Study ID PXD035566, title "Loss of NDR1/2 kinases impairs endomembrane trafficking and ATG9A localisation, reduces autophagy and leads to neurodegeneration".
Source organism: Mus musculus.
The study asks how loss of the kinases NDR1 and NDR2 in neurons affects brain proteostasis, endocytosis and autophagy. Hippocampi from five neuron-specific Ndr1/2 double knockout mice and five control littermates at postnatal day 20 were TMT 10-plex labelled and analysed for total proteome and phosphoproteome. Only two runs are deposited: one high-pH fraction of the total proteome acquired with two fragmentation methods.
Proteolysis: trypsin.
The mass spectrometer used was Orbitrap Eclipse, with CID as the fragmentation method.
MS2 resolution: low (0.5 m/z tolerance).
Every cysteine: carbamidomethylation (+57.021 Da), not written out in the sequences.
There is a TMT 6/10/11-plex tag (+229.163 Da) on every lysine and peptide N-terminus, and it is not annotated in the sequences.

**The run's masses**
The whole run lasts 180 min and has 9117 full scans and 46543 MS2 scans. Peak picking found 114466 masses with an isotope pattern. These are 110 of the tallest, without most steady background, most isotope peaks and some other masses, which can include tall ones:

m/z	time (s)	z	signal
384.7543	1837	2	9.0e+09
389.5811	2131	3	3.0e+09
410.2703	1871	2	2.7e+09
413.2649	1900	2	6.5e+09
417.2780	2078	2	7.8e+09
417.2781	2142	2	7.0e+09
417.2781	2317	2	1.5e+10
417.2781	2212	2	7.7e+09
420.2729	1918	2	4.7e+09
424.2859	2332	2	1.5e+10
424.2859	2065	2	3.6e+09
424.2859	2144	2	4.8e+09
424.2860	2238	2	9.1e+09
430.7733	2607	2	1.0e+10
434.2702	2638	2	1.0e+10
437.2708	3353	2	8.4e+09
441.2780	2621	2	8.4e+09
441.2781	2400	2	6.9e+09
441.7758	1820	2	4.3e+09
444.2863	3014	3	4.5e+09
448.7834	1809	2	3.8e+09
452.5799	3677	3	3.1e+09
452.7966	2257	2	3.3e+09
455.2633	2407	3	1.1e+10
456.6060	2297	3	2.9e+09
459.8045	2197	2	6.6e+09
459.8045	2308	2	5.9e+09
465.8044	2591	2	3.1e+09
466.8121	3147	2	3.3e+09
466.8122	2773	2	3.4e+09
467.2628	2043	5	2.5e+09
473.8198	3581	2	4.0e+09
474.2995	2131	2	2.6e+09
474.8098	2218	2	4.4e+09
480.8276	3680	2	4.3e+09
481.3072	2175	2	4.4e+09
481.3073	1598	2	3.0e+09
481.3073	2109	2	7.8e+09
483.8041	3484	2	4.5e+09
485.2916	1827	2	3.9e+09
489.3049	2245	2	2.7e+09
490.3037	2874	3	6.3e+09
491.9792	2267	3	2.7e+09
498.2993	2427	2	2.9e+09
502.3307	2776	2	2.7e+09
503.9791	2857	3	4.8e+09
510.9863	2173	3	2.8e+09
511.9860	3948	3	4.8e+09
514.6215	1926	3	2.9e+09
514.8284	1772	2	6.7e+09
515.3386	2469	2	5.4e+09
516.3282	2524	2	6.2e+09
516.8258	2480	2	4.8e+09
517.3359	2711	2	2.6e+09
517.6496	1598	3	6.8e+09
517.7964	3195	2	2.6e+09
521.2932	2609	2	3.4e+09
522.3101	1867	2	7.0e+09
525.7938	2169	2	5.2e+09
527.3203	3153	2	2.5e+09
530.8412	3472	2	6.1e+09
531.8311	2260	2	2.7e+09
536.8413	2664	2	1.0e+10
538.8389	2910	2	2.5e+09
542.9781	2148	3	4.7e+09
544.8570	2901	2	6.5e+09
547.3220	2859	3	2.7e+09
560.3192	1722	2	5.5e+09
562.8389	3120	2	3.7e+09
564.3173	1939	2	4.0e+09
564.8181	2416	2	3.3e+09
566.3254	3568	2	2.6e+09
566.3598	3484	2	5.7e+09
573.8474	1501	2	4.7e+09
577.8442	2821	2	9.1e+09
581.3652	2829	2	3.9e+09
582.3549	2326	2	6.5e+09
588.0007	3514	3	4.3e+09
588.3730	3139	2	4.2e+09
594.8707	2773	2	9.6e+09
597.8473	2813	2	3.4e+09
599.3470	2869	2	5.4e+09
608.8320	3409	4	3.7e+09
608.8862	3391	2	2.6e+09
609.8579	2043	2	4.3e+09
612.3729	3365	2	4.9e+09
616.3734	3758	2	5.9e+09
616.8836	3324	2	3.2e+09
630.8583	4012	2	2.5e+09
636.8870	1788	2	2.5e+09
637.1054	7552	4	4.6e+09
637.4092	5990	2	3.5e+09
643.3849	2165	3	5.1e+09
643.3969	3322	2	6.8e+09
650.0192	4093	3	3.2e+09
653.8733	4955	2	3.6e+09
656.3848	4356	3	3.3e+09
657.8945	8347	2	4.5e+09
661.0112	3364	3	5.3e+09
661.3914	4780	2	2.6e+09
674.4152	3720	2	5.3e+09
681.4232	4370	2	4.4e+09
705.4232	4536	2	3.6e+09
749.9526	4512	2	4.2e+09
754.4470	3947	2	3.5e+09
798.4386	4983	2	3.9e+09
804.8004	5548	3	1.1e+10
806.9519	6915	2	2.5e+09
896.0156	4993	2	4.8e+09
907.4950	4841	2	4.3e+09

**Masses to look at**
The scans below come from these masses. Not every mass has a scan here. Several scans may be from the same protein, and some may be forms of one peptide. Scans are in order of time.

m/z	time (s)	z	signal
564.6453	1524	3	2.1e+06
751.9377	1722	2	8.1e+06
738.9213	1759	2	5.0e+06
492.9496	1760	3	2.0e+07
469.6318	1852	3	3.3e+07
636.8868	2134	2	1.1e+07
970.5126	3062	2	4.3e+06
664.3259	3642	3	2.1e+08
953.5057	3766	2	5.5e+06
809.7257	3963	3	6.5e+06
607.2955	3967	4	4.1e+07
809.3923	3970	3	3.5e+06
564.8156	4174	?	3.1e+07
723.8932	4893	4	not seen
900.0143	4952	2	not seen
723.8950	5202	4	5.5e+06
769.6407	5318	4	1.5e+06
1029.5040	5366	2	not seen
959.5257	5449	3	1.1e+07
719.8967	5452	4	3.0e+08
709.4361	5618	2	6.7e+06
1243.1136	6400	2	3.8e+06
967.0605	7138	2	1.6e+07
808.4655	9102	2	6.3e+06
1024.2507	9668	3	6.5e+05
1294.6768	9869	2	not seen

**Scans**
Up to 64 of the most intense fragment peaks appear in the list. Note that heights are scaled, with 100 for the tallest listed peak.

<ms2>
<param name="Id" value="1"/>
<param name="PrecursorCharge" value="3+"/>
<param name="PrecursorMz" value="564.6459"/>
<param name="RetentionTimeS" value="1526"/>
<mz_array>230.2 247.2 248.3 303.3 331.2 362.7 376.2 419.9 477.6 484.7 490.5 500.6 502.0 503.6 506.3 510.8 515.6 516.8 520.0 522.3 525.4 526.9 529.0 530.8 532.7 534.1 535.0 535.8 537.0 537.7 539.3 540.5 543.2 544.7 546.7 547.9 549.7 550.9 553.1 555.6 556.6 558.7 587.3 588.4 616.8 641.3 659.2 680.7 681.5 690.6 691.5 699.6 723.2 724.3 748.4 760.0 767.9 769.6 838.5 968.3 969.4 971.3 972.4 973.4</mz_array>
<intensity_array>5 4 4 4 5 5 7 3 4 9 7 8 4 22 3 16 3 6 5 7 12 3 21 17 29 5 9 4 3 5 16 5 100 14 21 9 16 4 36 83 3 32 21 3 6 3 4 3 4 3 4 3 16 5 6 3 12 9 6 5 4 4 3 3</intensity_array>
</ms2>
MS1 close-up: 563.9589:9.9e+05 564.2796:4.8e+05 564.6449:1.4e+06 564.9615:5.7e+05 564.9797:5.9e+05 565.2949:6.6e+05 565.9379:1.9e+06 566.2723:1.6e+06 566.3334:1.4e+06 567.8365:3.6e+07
Assignment: STLNHADHPNK
Match confidence: 90%
Source protein: EH domain-binding protein 1 (Ehbp1, Q69ZW3)
Explained peaks: 376.2 [y1], 484.7 [b7^2+], 544.7 [b8-NH3^2+ or b8-H2O^2+], 553.1 [b8^2+], 558.7 [prec-H2O^3+], 587.3 [y3], 588.4 [y3 isotope], 968.3 [b7], 969.4 [b7 isotope]

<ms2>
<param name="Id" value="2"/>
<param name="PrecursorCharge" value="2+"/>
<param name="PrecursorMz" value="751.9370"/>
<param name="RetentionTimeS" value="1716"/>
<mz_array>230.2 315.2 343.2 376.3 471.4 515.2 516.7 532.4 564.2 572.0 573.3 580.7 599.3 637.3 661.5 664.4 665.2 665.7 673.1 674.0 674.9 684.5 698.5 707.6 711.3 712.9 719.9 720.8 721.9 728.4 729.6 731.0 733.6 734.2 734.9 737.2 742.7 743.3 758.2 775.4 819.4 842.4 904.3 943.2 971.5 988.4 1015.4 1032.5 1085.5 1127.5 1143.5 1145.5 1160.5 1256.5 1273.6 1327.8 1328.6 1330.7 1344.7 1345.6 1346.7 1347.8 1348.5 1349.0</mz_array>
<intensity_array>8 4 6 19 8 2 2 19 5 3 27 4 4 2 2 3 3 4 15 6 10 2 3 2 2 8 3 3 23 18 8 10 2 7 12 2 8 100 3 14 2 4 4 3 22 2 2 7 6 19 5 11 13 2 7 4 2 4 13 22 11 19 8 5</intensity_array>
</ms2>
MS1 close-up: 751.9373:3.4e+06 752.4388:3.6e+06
Assignment: LQQENERK
Match confidence: 99%
Source protein: cAMP-dependent protein kinase type II-beta regulatory subunit (Prkar2b, P31324)
Explained peaks: 315.2 [a1], 343.2 [b1], 376.3 [y1], 471.4 [b2], 516.7 [y6^2+], 532.4 [y2], 599.3 [b3], 661.5 [y3], 711.3 [b4-NH3], 728.4 [b4], 743.3 [prec-H2O^2+], 775.4 [y4], 842.4 [b5], 971.5 [b6], 1032.5 [y6], 1127.5 [b7], 1160.5 [y7]

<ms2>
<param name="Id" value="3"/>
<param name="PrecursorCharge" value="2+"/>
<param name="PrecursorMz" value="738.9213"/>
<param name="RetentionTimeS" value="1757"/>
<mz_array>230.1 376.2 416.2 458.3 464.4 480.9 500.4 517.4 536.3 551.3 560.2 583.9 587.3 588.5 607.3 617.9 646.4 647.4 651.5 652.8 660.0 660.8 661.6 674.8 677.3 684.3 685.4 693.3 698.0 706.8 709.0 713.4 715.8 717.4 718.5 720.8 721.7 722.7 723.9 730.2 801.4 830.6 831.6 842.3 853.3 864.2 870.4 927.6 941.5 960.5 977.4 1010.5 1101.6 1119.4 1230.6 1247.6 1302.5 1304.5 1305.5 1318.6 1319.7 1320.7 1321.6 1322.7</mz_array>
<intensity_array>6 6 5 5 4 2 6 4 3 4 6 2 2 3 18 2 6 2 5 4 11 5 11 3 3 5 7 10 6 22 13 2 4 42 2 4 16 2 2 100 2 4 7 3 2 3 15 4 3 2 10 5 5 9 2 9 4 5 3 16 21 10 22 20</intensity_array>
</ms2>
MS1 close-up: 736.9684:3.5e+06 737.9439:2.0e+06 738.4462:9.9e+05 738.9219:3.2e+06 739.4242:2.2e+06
Assignment: NRLQEACK
Match confidence: 95%
Source protein: cAMP-dependent protein kinase type II-beta regulatory subunit (Prkar2b, P31324)
Explained peaks: 376.2 [y1], 500.4 [b2], 536.3 [y2], 607.3 [y3], 713.4 [a4], 730.2 [prec-H2O^2+], 853.3 [b5-NH3], 870.4 [b5], 941.5 [b6], 960.5 [y6-NH3], 977.4 [y6], 1101.6 [b7]

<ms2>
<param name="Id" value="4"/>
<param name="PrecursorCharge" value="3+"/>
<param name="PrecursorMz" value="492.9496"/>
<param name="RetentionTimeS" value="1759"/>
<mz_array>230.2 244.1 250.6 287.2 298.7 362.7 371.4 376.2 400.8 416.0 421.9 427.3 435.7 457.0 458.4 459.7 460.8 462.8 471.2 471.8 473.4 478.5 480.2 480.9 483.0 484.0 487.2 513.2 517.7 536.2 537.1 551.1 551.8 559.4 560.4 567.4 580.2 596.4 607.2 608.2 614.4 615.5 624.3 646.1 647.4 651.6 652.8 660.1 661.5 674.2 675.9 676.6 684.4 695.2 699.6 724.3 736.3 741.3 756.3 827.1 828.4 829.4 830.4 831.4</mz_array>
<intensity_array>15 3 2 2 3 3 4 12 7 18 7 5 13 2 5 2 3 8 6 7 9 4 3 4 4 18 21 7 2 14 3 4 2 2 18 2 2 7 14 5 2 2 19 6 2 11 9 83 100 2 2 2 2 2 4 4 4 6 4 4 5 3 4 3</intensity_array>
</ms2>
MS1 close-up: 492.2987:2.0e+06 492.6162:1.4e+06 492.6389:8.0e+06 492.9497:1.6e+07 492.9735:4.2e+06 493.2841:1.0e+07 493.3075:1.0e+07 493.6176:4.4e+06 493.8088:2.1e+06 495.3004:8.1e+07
The same neutral mass as scan 3, in a different charge state and at about the same time. The peaks in common include that scan's y1, y2 and y3.
Assignment: NRLQEACK
Match confidence: 99%
Source protein: cAMP-dependent protein kinase type II-beta regulatory subunit (Prkar2b, P31324)
Explained peaks: 376.2 [y1], 435.7 [b5^2+], 487.2 [prec-H2O^3+], 536.2 [y2], 537.1 [y2 isotope], 607.2 [y3], 608.2 [y3 isotope], 736.3 [y4], 741.3 [b4]

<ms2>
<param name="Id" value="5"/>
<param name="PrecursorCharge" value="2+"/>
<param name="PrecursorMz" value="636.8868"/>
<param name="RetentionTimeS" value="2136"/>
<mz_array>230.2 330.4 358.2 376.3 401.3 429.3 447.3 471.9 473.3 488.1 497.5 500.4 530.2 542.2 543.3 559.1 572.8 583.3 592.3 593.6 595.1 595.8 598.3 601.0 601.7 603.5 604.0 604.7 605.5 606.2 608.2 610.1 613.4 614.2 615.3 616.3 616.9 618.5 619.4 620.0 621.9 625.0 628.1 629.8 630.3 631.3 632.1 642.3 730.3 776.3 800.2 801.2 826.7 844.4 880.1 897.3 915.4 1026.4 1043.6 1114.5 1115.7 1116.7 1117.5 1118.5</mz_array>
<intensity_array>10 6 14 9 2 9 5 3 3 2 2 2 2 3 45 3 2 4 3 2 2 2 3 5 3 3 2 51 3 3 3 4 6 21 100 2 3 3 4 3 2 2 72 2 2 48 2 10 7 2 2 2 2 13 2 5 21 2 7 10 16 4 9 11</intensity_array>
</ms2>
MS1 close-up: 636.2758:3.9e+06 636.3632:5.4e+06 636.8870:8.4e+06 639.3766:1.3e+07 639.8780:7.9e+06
Assignment: QANVPSAK
Match confidence: 99%
Source protein: EH domain-binding protein 1 (Ehbp1, Q69ZW3)
Explained peaks: 330.4 [a1], 358.2 [b1], 376.3 [y1], 401.3 [a2], 429.3 [b2], 447.3 [y2], 543.3 [b3], 613.4 [y4-H2O], 614.2 [y4-NH3 or a4], 628.1 [prec-H2O^2+], 631.3 [y4], 632.1 [y4 isotope], 642.3 [b4], 730.3 [y5], 844.4 [y6], 915.4 [y7]

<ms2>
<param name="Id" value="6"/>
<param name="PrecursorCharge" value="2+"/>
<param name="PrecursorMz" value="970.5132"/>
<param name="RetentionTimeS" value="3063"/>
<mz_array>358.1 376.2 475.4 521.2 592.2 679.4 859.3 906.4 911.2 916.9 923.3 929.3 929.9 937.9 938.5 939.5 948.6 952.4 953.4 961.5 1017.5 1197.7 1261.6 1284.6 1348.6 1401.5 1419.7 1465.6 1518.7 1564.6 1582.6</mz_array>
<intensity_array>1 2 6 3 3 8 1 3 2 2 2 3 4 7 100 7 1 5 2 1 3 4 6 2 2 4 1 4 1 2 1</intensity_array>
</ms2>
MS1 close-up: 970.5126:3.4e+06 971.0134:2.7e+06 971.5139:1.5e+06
Assignment: QYASPM(ox)PTQTDVK
Match confidence: 99%
Source protein: EH domain-binding protein 1 (Ehbp1, Q69ZW3)
Explained peaks: 376.2 [y1], 475.4 [y2], 521.2 [b2], 592.2 [b3], 679.4 [b4], 906.4 [b6-NH3], 923.3 [b6], 1017.5 [y7], 1261.6 [y9], 1348.6 [y10], 1401.5 [y11-H2O], 1419.7 [y11], 1465.6 [b11]

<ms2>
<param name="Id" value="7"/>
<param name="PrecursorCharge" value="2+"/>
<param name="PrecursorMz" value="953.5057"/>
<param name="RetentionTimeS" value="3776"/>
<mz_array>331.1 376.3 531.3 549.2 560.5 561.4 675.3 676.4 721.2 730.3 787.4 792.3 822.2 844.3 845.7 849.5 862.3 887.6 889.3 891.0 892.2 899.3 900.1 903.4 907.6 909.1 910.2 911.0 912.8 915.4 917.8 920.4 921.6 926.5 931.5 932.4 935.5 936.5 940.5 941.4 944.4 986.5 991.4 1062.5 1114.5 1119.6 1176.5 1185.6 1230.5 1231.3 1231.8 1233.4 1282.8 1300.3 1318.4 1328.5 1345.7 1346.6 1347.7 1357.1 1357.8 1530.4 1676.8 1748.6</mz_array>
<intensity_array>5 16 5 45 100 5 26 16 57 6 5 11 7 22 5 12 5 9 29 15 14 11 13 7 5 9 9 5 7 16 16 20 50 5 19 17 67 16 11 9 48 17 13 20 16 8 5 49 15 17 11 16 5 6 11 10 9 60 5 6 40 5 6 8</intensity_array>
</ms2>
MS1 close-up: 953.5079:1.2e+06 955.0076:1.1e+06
Assignment: TW(diox)GDAGAAAGGGIPSK
Match confidence: 90%
Source protein: cAMP-dependent protein kinase type II-beta regulatory subunit (Prkar2b, P31324)
Explained peaks: 331.1 [b1], 376.3 [y1], 531.3 [b2-H2O], 549.2 [b2], 560.5 [y3], 561.4 [y3 isotope], 721.2 [b4], 730.3 [y5], 787.4 [y6], 792.3 [b5], 844.3 [y7], 849.5 [b6], 903.4 [b7-NH3], 915.4 [y8], 920.4 [b7], 944.4 [prec-H2O^2+], 986.5 [y9], 991.4 [b8], 1062.5 [b9], 1114.5 [y11], 1119.6 [b10], 1176.5 [b11], 1185.6 [y12], 1233.4 [b12], 1328.5 [b13-H2O], 1346.6 [b13], 1347.7 [b13 isotope], 1357.8 [y14]

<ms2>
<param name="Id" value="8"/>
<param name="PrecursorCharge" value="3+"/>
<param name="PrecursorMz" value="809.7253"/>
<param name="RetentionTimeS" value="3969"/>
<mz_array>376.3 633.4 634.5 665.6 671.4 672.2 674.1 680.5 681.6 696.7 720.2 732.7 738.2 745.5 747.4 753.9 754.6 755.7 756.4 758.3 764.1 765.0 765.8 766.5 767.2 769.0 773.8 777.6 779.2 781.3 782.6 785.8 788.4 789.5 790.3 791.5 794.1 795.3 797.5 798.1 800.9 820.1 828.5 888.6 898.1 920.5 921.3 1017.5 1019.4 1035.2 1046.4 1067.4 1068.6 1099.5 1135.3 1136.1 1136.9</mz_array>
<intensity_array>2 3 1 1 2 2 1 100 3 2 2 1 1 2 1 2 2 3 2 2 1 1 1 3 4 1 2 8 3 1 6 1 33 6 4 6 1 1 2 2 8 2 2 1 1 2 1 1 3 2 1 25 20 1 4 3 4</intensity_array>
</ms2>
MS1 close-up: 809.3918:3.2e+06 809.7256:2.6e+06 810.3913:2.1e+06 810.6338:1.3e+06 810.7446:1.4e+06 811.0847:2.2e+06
Assignment: CHFDYDPARDSLSPCK as its M+1 isotope
Match confidence: 99%
Source protein: MAGUK p55 subfamily member 2 (Mpp2, Q9WV34)
Explained peaks: 633.4 [y3], 634.5 [y3 isotope], 680.5 [y10^2+], 720.2 [y4], 788.4 [b11-H2O^2+], 920.5 [y6], 921.3 [y6 isotope], 1067.4 [b6], 1068.6 [b6 isotope]

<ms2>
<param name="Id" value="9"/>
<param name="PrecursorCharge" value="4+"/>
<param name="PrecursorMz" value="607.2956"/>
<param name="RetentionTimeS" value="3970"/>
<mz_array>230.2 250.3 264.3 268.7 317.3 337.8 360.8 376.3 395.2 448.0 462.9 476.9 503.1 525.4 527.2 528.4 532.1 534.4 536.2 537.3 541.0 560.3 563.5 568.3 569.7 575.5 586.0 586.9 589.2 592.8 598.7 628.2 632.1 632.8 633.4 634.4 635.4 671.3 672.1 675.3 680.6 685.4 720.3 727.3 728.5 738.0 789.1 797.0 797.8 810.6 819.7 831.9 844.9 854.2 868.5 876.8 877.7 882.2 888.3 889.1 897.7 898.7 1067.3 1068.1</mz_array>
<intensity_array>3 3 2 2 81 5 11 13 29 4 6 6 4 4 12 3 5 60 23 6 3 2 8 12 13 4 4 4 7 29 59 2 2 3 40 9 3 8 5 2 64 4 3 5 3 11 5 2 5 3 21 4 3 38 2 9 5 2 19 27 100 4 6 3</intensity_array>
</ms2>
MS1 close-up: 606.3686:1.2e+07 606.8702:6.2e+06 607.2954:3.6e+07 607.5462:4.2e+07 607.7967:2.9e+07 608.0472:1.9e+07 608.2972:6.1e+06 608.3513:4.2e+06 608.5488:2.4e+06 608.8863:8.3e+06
Assignment: CHFDYDPARDSLSPCK
Match confidence: 99%
Source protein: MAGUK p55 subfamily member 2 (Mpp2, Q9WV34)
Explained peaks: 317.3 [y3^2+], 360.8 [y4^2+], 376.3 [y1], 395.2 [b4^2+], 527.2 [b2], 528.4 [b2 isotope], 534.4 [b6^2+], 536.2 [y2], 537.3 [y2 isotope], 569.7 [b12^3+], 598.7 [b13^3+], 632.1 [y9^2+], 633.4 [y3], 634.4 [y3 isotope], 680.6 [y10^2+], 720.3 [y4], 738.0 [y11^2+], 819.7 [y12^2+], 854.2 [b12^2+], 876.8 [y13^2+], 888.3 [b13-H2O^2+], 897.7 [b13^2+]

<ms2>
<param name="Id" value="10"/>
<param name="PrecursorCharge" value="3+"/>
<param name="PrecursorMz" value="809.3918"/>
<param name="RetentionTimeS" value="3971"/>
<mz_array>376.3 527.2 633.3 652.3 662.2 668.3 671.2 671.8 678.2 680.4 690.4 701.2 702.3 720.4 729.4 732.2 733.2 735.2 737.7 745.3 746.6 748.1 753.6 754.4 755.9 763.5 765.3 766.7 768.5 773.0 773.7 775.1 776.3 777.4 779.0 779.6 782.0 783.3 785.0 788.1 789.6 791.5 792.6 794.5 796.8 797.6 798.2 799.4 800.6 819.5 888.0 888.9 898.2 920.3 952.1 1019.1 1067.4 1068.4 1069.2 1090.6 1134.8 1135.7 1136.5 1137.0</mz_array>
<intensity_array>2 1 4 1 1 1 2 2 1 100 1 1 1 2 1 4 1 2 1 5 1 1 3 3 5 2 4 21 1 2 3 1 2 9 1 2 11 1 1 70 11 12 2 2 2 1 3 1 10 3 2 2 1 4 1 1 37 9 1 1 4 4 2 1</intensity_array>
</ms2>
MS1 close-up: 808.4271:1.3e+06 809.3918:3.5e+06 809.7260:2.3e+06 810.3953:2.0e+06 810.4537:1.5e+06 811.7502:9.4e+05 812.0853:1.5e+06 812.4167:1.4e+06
Same neutral mass as scan 9, at another charge and at about the same time. Shared peaks include that scan's y1, y3, y4, y10^2+ and y12^2+.
Assignment: CHFDYDPARDSLSPCK
Match confidence: 99%
Source protein: MAGUK p55 subfamily member 2 (Mpp2, Q9WV34)
Explained peaks: 376.3 [y1], 633.3 [y3], 680.4 [y10^2+], 720.4 [y4], 753.6 [b10^2+], 819.5 [y12^2+], 920.3 [y6], 1067.4 [b6], 1068.4 [b6 isotope]

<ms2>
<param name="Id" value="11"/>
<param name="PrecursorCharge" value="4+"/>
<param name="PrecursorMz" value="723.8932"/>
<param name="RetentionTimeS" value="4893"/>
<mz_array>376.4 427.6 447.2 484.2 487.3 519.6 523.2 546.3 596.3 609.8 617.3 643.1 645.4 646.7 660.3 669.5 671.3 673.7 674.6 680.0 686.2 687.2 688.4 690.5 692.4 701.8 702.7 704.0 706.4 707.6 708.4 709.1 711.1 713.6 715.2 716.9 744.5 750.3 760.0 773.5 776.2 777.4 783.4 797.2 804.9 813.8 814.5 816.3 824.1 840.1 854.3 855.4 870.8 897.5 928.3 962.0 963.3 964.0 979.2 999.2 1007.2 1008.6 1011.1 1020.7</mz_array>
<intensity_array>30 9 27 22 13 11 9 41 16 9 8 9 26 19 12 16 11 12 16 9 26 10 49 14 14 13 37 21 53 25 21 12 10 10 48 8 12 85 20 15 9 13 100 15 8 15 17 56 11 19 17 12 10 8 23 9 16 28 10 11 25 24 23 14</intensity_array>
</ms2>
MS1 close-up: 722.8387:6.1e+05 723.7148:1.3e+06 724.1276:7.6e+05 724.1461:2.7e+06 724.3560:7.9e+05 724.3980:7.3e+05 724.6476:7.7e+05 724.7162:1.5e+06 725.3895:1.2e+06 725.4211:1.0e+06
Assignment: NIDNPAIADIYTEHAH(ox)QVVVAK
Match confidence: 45%
Runners-up: NIDNPAIADIYTEH(ox)AHQVVVAK, probability 25%
These differ only in where the modification sits.
Source protein: WD repeat-containing protein 1 (Wdr1, O88342), if the peptide is right
Explained peaks for the first candidate: 376.4 [y1], 447.2 [y2], 546.3 [y3], 645.4 [y4], 686.2 [b4], 687.2 [b4 isotope], 706.4 [b11-H2O^2+], 715.2 [b11^2+], 744.5 [y5], 750.3 [b18^3+], 783.4 [b5], 813.8 [y12^2+], 816.3 [b20^3+], 854.3 [b6], 855.4 [b6 isotope], 1011.1 [b16^2+ or y16-H2O^2+]

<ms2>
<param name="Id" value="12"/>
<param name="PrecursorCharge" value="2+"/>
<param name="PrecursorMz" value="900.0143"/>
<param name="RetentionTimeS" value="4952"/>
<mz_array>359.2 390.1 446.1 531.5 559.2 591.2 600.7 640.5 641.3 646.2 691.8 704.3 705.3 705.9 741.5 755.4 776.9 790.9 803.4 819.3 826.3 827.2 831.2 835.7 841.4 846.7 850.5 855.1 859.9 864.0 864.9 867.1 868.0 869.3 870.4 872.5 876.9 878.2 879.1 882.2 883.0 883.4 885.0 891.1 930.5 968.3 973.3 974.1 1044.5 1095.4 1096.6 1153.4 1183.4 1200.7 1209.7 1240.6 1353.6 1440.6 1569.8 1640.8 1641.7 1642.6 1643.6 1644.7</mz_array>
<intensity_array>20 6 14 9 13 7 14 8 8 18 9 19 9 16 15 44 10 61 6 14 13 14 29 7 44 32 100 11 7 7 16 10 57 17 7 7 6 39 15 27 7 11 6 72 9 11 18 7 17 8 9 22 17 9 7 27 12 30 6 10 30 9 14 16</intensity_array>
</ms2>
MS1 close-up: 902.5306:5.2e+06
Assignment: ESLSGQAAARPLVATV
Match confidence: 99%
Source protein: Cytochrome b-c1 complex subunit Rieske, mitochondrial (Uqcrfs1, Q9CR68)
Explained peaks: 359.2 [b1], 446.1 [b2], 559.2 [b3], 600.7 [b10^2+], 646.2 [b4], 705.9 [b12^2+], 755.4 [y7], 790.9 [b14^2+], 803.4 [a6], 826.3 [y8], 831.2 [b6], 841.4 [b15^2+], 891.1 [prec-H2O^2+], 968.3 [y10], 973.3 [b8], 1044.5 [b9], 1096.6 [y11], 1153.4 [y12], 1183.4 [b10-NH3], 1200.7 [b10], 1240.6 [y13], 1353.6 [y14], 1440.6 [y15]

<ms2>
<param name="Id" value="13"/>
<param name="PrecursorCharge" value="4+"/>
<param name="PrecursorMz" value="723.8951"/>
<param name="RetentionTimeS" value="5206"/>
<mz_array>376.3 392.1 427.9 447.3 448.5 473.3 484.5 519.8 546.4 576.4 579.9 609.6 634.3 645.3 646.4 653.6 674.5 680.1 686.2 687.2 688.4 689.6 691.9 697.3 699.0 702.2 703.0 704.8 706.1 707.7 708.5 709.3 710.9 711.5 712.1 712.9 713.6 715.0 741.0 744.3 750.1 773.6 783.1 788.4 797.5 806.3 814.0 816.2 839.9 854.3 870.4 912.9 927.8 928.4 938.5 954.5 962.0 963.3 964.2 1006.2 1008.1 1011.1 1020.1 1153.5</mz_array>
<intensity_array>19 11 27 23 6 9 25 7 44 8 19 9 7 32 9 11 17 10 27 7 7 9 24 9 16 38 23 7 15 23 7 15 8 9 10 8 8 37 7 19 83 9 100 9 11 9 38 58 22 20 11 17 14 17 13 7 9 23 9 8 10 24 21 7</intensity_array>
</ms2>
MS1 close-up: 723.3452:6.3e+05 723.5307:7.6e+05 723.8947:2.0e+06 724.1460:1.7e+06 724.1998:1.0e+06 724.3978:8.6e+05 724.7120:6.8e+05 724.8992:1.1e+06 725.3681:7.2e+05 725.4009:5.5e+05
Assignment: NIDNPAIADIYTEHAH(ox)QVVVAK
Match confidence: 35%
Runners-up: NIDNPAIADIYTEH(ox)AHQVVVAK, probability 30%
These differ only in where the modification sits.
Source protein: WD repeat-containing protein 1 (Wdr1, O88342), if the peptide is right
Explained peaks for the first candidate: 376.3 [y1], 447.3 [y2], 519.8 [b8^2+], 546.4 [y3], 645.3 [y4], 646.4 [y4 isotope], 686.2 [b4], 687.2 [b4 isotope], 715.0 [b11^2+], 744.3 [y5], 750.1 [b18^3+], 783.1 [b19^3+ or b5], 814.0 [y12^2+], 816.2 [b20^3+], 839.9 [b21^3+], 854.3 [b6], 870.4 [y13^2+], 928.4 [y14^2+], 954.5 [y15-H2O^2+], 963.3 [y15^2+], 1011.1 [b16^2+ or y16-H2O^2+], 1020.1 [y16^2+], 1153.5 [b9]

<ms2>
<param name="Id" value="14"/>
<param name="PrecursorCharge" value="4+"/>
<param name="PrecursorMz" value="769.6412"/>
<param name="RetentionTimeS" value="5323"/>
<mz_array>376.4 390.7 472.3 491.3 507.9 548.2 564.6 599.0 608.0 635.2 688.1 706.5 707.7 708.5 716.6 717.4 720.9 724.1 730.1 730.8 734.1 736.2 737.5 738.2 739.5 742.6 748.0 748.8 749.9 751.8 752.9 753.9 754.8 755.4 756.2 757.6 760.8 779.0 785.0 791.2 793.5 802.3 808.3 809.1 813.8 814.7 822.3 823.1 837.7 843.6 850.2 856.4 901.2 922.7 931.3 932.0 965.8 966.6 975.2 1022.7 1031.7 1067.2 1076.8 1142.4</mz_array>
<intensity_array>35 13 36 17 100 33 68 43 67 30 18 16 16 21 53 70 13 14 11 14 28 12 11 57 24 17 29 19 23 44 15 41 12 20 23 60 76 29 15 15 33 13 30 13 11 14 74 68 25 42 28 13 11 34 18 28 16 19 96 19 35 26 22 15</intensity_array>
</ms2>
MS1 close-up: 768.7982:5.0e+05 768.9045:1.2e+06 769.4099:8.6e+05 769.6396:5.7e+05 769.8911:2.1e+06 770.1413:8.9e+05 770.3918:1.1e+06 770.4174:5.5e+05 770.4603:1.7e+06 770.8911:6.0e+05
Assignment: AHDGGIYAISW(diox)SPDSTHLLSASGDK
Match confidence: 90%
Source protein: WD repeat-containing protein 1 (Wdr1, O88342)
Explained peaks: 376.4 [y1], 390.7 [b6^2+], 472.3 [b7^2+], 491.3 [y2], 507.9 [b8^2+], 548.2 [y3], 564.6 [b9^2+], 608.0 [b10^2+], 635.2 [y4], 706.5 [y5], 730.8 [y12^2+], 760.8 [b12^2+], 779.0 [y13^2+], 793.5 [y6], 822.3 [y14^2+], 843.6 [b22^3+], 931.3 [y15^2+], 975.2 [y16^2+], 1031.7 [y17^2+], 1067.2 [y18^2+], 1142.4 [b19^2+]

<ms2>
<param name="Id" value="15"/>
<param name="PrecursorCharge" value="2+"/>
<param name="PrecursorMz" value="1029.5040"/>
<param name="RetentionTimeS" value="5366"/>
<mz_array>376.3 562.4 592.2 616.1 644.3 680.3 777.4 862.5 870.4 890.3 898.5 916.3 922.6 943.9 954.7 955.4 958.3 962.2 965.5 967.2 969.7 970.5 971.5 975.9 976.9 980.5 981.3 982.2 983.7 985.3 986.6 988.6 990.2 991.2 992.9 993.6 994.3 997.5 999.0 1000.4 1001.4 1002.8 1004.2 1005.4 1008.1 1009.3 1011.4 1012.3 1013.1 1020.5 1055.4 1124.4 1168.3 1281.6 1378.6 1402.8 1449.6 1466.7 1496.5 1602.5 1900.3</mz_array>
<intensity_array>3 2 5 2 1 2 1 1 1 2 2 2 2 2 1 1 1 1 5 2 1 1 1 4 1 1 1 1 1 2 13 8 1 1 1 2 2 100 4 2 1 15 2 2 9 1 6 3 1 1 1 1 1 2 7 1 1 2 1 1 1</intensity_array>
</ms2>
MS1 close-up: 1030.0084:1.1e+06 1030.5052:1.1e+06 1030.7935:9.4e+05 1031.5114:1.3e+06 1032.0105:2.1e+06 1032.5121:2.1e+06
Assignment: GW(kyn)DQGLLGM(ox)CEGEK
Match confidence: 40%
Source protein: Peptidyl-prolyl cis-trans isomerase FKBP2 (Fkbp2, P45878), if the peptide is right
Explained peaks: 376.3 [y1], 592.2 [b3], 986.6 [b7-NH3], 1281.6 [y9]

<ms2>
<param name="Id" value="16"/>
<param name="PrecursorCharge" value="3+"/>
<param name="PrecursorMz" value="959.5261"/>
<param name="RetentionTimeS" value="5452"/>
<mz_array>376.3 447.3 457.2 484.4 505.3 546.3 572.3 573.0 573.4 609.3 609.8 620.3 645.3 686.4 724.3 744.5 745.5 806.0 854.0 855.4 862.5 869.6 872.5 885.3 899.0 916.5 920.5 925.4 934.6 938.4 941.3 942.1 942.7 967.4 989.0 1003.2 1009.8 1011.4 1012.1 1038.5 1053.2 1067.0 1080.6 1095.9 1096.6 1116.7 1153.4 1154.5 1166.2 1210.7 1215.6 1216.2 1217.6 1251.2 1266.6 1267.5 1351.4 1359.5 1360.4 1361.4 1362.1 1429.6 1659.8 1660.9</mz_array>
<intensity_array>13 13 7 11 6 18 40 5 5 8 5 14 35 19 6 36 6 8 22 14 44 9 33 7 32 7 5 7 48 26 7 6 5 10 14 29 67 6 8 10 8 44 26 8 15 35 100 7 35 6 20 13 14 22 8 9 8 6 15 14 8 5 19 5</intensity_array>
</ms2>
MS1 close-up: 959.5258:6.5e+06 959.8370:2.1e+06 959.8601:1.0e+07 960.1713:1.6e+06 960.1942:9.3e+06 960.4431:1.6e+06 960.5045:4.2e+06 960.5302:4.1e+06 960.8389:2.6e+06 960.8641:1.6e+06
Assignment: NIDNPAIADIYTEHAHQVVVAK
Match confidence: 99%
Source protein: WD repeat-containing protein 1 (Wdr1, O88342)
Explained peaks: 376.3 [y1], 447.3 [y2], 457.2 [b2], 484.4 [b7^2+], 505.3 [y7^2+], 546.3 [y3], 572.3 [b3], 609.3 [y9^2+], 645.3 [y4], 686.4 [b4], 724.3 [y11^2+], 744.5 [y5], 745.5 [y5 isotope], 806.0 [y12^2+], 862.5 [y13^2+], 872.5 [y6], 899.0 [b14^2+], 920.5 [y14^2+], 925.4 [b15-H2O^2+], 934.6 [b15^2+], 967.4 [b7], 1003.2 [b16^2+ or y16-H2O^2+], 1009.8 [y7], 1012.1 [y16^2+], 1038.5 [b8], 1067.0 [b17^2+], 1080.6 [y8], 1096.6 [y18^2+], 1116.7 [b18^2+], 1153.4 [y19^2+], 1166.2 [b19^2+], 1210.7 [y20^2+], 1215.6 [b20^2+], 1217.6 [y9], 1251.2 [b21^2+], 1266.6 [b10], 1267.5 [y21^2+], 1429.6 [b11], 1659.8 [b13], 1660.9 [b13 isotope]

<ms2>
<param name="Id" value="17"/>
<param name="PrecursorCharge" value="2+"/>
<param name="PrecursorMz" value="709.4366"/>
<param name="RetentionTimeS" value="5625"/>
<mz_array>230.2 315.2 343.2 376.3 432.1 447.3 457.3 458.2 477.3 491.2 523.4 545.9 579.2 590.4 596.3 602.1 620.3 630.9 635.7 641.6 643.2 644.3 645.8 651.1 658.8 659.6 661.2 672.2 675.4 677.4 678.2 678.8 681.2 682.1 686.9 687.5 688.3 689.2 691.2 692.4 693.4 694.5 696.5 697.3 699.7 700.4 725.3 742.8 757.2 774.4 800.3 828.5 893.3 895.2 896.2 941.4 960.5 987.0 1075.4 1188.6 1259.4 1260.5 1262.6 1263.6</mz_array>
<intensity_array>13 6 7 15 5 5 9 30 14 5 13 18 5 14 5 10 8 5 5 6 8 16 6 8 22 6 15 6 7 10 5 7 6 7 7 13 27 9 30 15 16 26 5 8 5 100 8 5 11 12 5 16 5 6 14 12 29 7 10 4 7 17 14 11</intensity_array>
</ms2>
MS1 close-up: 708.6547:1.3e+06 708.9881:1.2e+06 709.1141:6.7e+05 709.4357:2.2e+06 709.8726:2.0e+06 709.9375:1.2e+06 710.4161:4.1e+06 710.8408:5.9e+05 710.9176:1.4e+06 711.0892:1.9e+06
Assignment: LDGELAITK
Match confidence: 99%
Source protein: EH domain-binding protein 1 (Ehbp1, Q69ZW3)
Explained peaks: 315.2 [a1], 343.2 [b1], 376.3 [y1], 458.2 [b2], 477.3 [y2], 590.4 [y3], 644.3 [b4], 700.4 [prec-H2O^2+], 774.4 [y5], 828.5 [b6], 941.4 [b7], 960.5 [y7]

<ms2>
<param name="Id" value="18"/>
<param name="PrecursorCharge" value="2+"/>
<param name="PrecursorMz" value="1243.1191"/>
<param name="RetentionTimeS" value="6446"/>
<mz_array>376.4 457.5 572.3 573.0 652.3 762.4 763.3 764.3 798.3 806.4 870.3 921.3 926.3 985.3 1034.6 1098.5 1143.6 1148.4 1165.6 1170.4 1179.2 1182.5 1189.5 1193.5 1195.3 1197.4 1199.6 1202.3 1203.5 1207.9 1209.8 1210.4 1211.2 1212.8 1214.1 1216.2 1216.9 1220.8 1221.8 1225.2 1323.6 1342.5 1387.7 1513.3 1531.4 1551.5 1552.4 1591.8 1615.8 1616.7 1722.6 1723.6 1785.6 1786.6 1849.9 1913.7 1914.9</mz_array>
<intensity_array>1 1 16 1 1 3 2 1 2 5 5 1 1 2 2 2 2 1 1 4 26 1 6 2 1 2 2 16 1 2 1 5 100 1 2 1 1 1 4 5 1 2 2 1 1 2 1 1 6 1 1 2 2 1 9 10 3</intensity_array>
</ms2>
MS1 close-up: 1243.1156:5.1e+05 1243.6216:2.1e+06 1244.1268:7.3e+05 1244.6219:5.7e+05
Assignment: NLDPEQM(ox)SQVLDAM(ox)FEK
Match confidence: 99%
Source protein: cAMP-dependent protein kinase type II-beta regulatory subunit (Prkar2b, P31324)
Explained peaks: 572.3 [b3], 870.3 [y5], 1387.7 [b10], 1615.8 [b12], 1616.7 [b12 isotope], 1913.7 [y14]

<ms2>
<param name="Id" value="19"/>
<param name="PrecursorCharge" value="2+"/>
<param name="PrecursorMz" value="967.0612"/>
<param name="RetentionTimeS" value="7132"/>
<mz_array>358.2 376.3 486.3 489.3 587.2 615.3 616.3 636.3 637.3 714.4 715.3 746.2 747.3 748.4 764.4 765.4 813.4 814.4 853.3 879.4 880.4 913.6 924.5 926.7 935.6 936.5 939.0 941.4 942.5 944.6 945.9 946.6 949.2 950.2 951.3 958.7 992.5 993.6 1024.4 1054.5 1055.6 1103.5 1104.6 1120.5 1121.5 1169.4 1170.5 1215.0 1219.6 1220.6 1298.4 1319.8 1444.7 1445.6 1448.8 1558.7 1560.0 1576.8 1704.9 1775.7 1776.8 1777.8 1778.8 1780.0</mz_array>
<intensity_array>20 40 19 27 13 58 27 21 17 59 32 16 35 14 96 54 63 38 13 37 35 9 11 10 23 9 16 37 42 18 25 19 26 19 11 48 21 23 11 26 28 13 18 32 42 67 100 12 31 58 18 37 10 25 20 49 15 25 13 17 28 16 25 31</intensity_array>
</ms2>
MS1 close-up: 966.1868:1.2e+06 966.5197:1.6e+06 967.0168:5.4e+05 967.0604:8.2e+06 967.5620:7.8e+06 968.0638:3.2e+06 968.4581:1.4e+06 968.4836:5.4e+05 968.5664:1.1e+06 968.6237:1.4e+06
Assignment: QQEVVQIDQFLK
Match confidence: 99%
Source protein: F-box only protein 41 (Fbxo41, Q6NS60)
Explained peaks: 358.2 [b1], 376.3 [y1], 486.3 [b2], 489.3 [y2], 587.2 [a3], 615.3 [b3], 616.3 [b3 isotope], 636.3 [y3], 714.4 [b4], 715.3 [b4 isotope], 764.4 [y4], 765.4 [y4 isotope], 813.4 [b5], 814.4 [b5 isotope], 879.4 [y5], 924.5 [b6-NH3], 941.4 [b6], 992.5 [y6], 1054.5 [b7], 1103.5 [y7-NH3], 1120.5 [y7], 1219.6 [y8], 1444.7 [b10]

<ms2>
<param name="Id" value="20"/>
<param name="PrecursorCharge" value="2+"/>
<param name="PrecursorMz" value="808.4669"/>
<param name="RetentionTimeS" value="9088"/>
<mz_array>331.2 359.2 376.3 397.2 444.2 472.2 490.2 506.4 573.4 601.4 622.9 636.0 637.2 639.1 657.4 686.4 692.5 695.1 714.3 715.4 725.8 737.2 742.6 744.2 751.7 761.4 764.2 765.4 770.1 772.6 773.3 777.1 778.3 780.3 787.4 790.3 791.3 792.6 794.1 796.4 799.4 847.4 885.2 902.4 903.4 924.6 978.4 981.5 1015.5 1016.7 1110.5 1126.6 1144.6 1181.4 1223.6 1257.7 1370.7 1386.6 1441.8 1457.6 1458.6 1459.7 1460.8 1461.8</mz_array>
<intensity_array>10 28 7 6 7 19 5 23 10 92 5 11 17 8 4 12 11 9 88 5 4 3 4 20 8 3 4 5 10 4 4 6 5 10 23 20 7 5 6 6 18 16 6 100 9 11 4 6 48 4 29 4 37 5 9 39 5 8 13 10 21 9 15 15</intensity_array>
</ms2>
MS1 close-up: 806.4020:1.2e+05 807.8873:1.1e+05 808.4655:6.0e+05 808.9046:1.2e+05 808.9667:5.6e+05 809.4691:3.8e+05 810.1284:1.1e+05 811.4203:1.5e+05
Assignment: EIEIPLGELFAR
Match confidence: 99%
Source protein: F-box only protein 41 (Fbxo41, Q6NS60)
Explained peaks: 331.2 [a1], 359.2 [b1], 376.3 [y3-NH3], 444.2 [a2], 472.2 [b2], 506.4 [y4], 601.4 [b3], 686.4 [a4], 714.3 [b4], 715.4 [b4 isotope], 787.4 [y7-H2O], 799.4 [prec-H2O^2+], 902.4 [y8], 903.4 [y8 isotope], 924.6 [b6], 981.5 [b7], 1015.5 [y9], 1016.7 [y9 isotope], 1110.5 [b8], 1126.6 [y10-H2O], 1144.6 [y10], 1223.6 [b9], 1257.7 [y11], 1370.7 [b10], 1441.8 [b11]

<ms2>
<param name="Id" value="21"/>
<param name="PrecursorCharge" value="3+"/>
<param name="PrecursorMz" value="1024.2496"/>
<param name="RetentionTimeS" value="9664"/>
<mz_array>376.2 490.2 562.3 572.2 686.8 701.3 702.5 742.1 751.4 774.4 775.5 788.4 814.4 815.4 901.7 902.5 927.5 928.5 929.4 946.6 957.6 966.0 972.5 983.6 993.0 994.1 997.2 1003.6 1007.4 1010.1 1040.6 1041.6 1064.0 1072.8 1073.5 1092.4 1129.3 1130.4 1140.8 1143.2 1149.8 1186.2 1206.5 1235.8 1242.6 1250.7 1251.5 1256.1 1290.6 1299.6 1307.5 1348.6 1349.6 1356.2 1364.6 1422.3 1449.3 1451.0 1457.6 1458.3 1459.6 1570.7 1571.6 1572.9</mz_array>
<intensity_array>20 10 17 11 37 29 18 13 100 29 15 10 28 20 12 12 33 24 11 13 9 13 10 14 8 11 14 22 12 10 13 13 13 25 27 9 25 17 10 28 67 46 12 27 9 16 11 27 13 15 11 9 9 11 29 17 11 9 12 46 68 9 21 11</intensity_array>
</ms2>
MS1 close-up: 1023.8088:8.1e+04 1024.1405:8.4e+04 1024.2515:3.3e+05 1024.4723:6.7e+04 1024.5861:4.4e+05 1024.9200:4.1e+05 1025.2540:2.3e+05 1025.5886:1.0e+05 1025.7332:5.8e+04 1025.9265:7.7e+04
Assignment: DNLELILTQSVDEIGVRGDLVSVK
Match confidence: 99%
Source protein: Large ribosomal subunit protein bL9m (Mrpl9, Q99N94)
Explained peaks: 376.2 [y1], 562.3 [y3], 572.2 [b3], 686.8 [y11^2+], 701.3 [b4], 751.4 [y12^2+], 774.4 [y5], 775.5 [y5 isotope], 814.4 [b5], 901.7 [y15^2+], 927.5 [b6], 946.6 [y7], 966.0 [y16^2+], 1040.6 [b7], 1072.8 [y18^2+], 1129.3 [y19^2+], 1570.7 [b12]

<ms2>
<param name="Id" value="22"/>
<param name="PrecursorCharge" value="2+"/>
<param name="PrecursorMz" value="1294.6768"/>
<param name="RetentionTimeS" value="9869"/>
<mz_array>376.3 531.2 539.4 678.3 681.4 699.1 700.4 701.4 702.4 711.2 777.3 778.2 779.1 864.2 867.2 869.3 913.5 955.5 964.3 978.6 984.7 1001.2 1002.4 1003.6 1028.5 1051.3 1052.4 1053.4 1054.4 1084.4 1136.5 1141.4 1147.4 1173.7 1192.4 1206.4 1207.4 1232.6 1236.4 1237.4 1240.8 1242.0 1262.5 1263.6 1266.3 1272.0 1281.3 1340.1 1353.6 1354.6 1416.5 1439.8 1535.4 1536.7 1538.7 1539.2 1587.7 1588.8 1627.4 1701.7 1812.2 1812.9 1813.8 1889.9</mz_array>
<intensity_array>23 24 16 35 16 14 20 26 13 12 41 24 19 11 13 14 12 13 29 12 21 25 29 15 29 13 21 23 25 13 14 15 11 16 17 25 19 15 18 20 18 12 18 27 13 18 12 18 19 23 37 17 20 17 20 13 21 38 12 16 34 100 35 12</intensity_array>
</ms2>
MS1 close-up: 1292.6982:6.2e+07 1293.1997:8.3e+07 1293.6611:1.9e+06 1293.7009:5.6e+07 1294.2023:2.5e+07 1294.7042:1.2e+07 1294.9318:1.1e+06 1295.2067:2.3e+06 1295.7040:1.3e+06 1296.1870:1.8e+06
Assignment: TAEFVPYVVFIEAPDYETLR
Match confidence: 90%
Source protein: MAGUK p55 subfamily member 2 (Mpp2, Q9WV34)
Explained peaks: 531.2 [b3], 678.3 [b4], 681.4 [y5], 777.3 [b5], 778.2 [b5 isotope], 964.3 [y8], 1136.5 [b8], 1206.4 [y10], 1207.4 [y10 isotope], 1353.6 [y11], 1812.2 [y15], 1889.9 [b15-H2O]

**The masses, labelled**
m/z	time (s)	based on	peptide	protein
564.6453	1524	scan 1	STLNHADHPNK	Ehbp1
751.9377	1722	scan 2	LQQENERK	Prkar2b
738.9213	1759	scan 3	NRLQEACK	Prkar2b
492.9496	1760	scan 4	NRLQEACK	Prkar2b
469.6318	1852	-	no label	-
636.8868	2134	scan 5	QANVPSAK	Ehbp1
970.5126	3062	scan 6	QYASPM(ox)PTQTDVK	Ehbp1
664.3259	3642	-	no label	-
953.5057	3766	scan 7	TW(diox)GDAGAAAGGGIPSK	Prkar2b
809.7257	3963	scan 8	CHFDYDPARDSLSPCK as its M+1 isotope	Mpp2
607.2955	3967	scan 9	CHFDYDPARDSLSPCK	Mpp2
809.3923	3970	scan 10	CHFDYDPARDSLSPCK	Mpp2
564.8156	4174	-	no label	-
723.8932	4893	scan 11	NIDNPAIADIYTEHAH(ox)QVVVAK (only a guess)	Wdr1, if the peptide is right
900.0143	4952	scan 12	ESLSGQAAARPLVATV	Uqcrfs1
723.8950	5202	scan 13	NIDNPAIADIYTEHAH(ox)QVVVAK (only a guess)	Wdr1, if the peptide is right
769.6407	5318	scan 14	AHDGGIYAISW(diox)SPDSTHLLSASGDK	Wdr1
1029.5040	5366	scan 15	GW(kyn)DQGLLGM(ox)CEGEK (only a guess)	Fkbp2, if the peptide is right
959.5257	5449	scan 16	NIDNPAIADIYTEHAHQVVVAK	Wdr1
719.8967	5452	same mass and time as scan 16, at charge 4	NIDNPAIADIYTEHAHQVVVAK	Wdr1
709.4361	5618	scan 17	LDGELAITK	Ehbp1
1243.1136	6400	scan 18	NLDPEQM(ox)SQVLDAM(ox)FEK	Prkar2b
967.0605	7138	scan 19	QQEVVQIDQFLK	Fbxo41
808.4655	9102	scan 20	EIEIPLGELFAR	Fbxo41
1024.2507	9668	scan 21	DNLELILTQSVDEIGVRGDLVSVK	Mrpl9
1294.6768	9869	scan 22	TAEFVPYVVFIEAPDYETLR	Mpp2

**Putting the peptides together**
- Scans 1, 5, 6 and 17: 4 peptides of EH domain-binding protein 1 (Ehbp1, Q69ZW3). These scans cover residues 123-135, 233-240, 752-760 and 797-807 of its 1231 residues.
- Scans 2, 3, 4, 7 and 18: 4 peptides of cAMP-dependent protein kinase type II-beta regulatory subunit (Prkar2b, P31324). These scans cover residues 39-46, 57-72, 141-148 and 155-171 of its 416 residues.
- Scans 8, 9, 10 and 22: 2 peptides of MAGUK p55 subfamily member 2 (Mpp2, Q9WV34). These scans cover residues 232-247 and 458-477 of its 552 residues.
- Scans 14 and 16: 2 peptides of WD repeat-containing protein 1 (Wdr1, O88342). These scans cover residues 44-65 and 232-256 of its 606 residues. Scans 11 and 13 may belong here too.
- Scans 19 and 20: 2 peptides of F-box only protein 41 (Fbxo41, Q6NS60). These scans cover residues 147-158 and 299-310 of its 873 residues.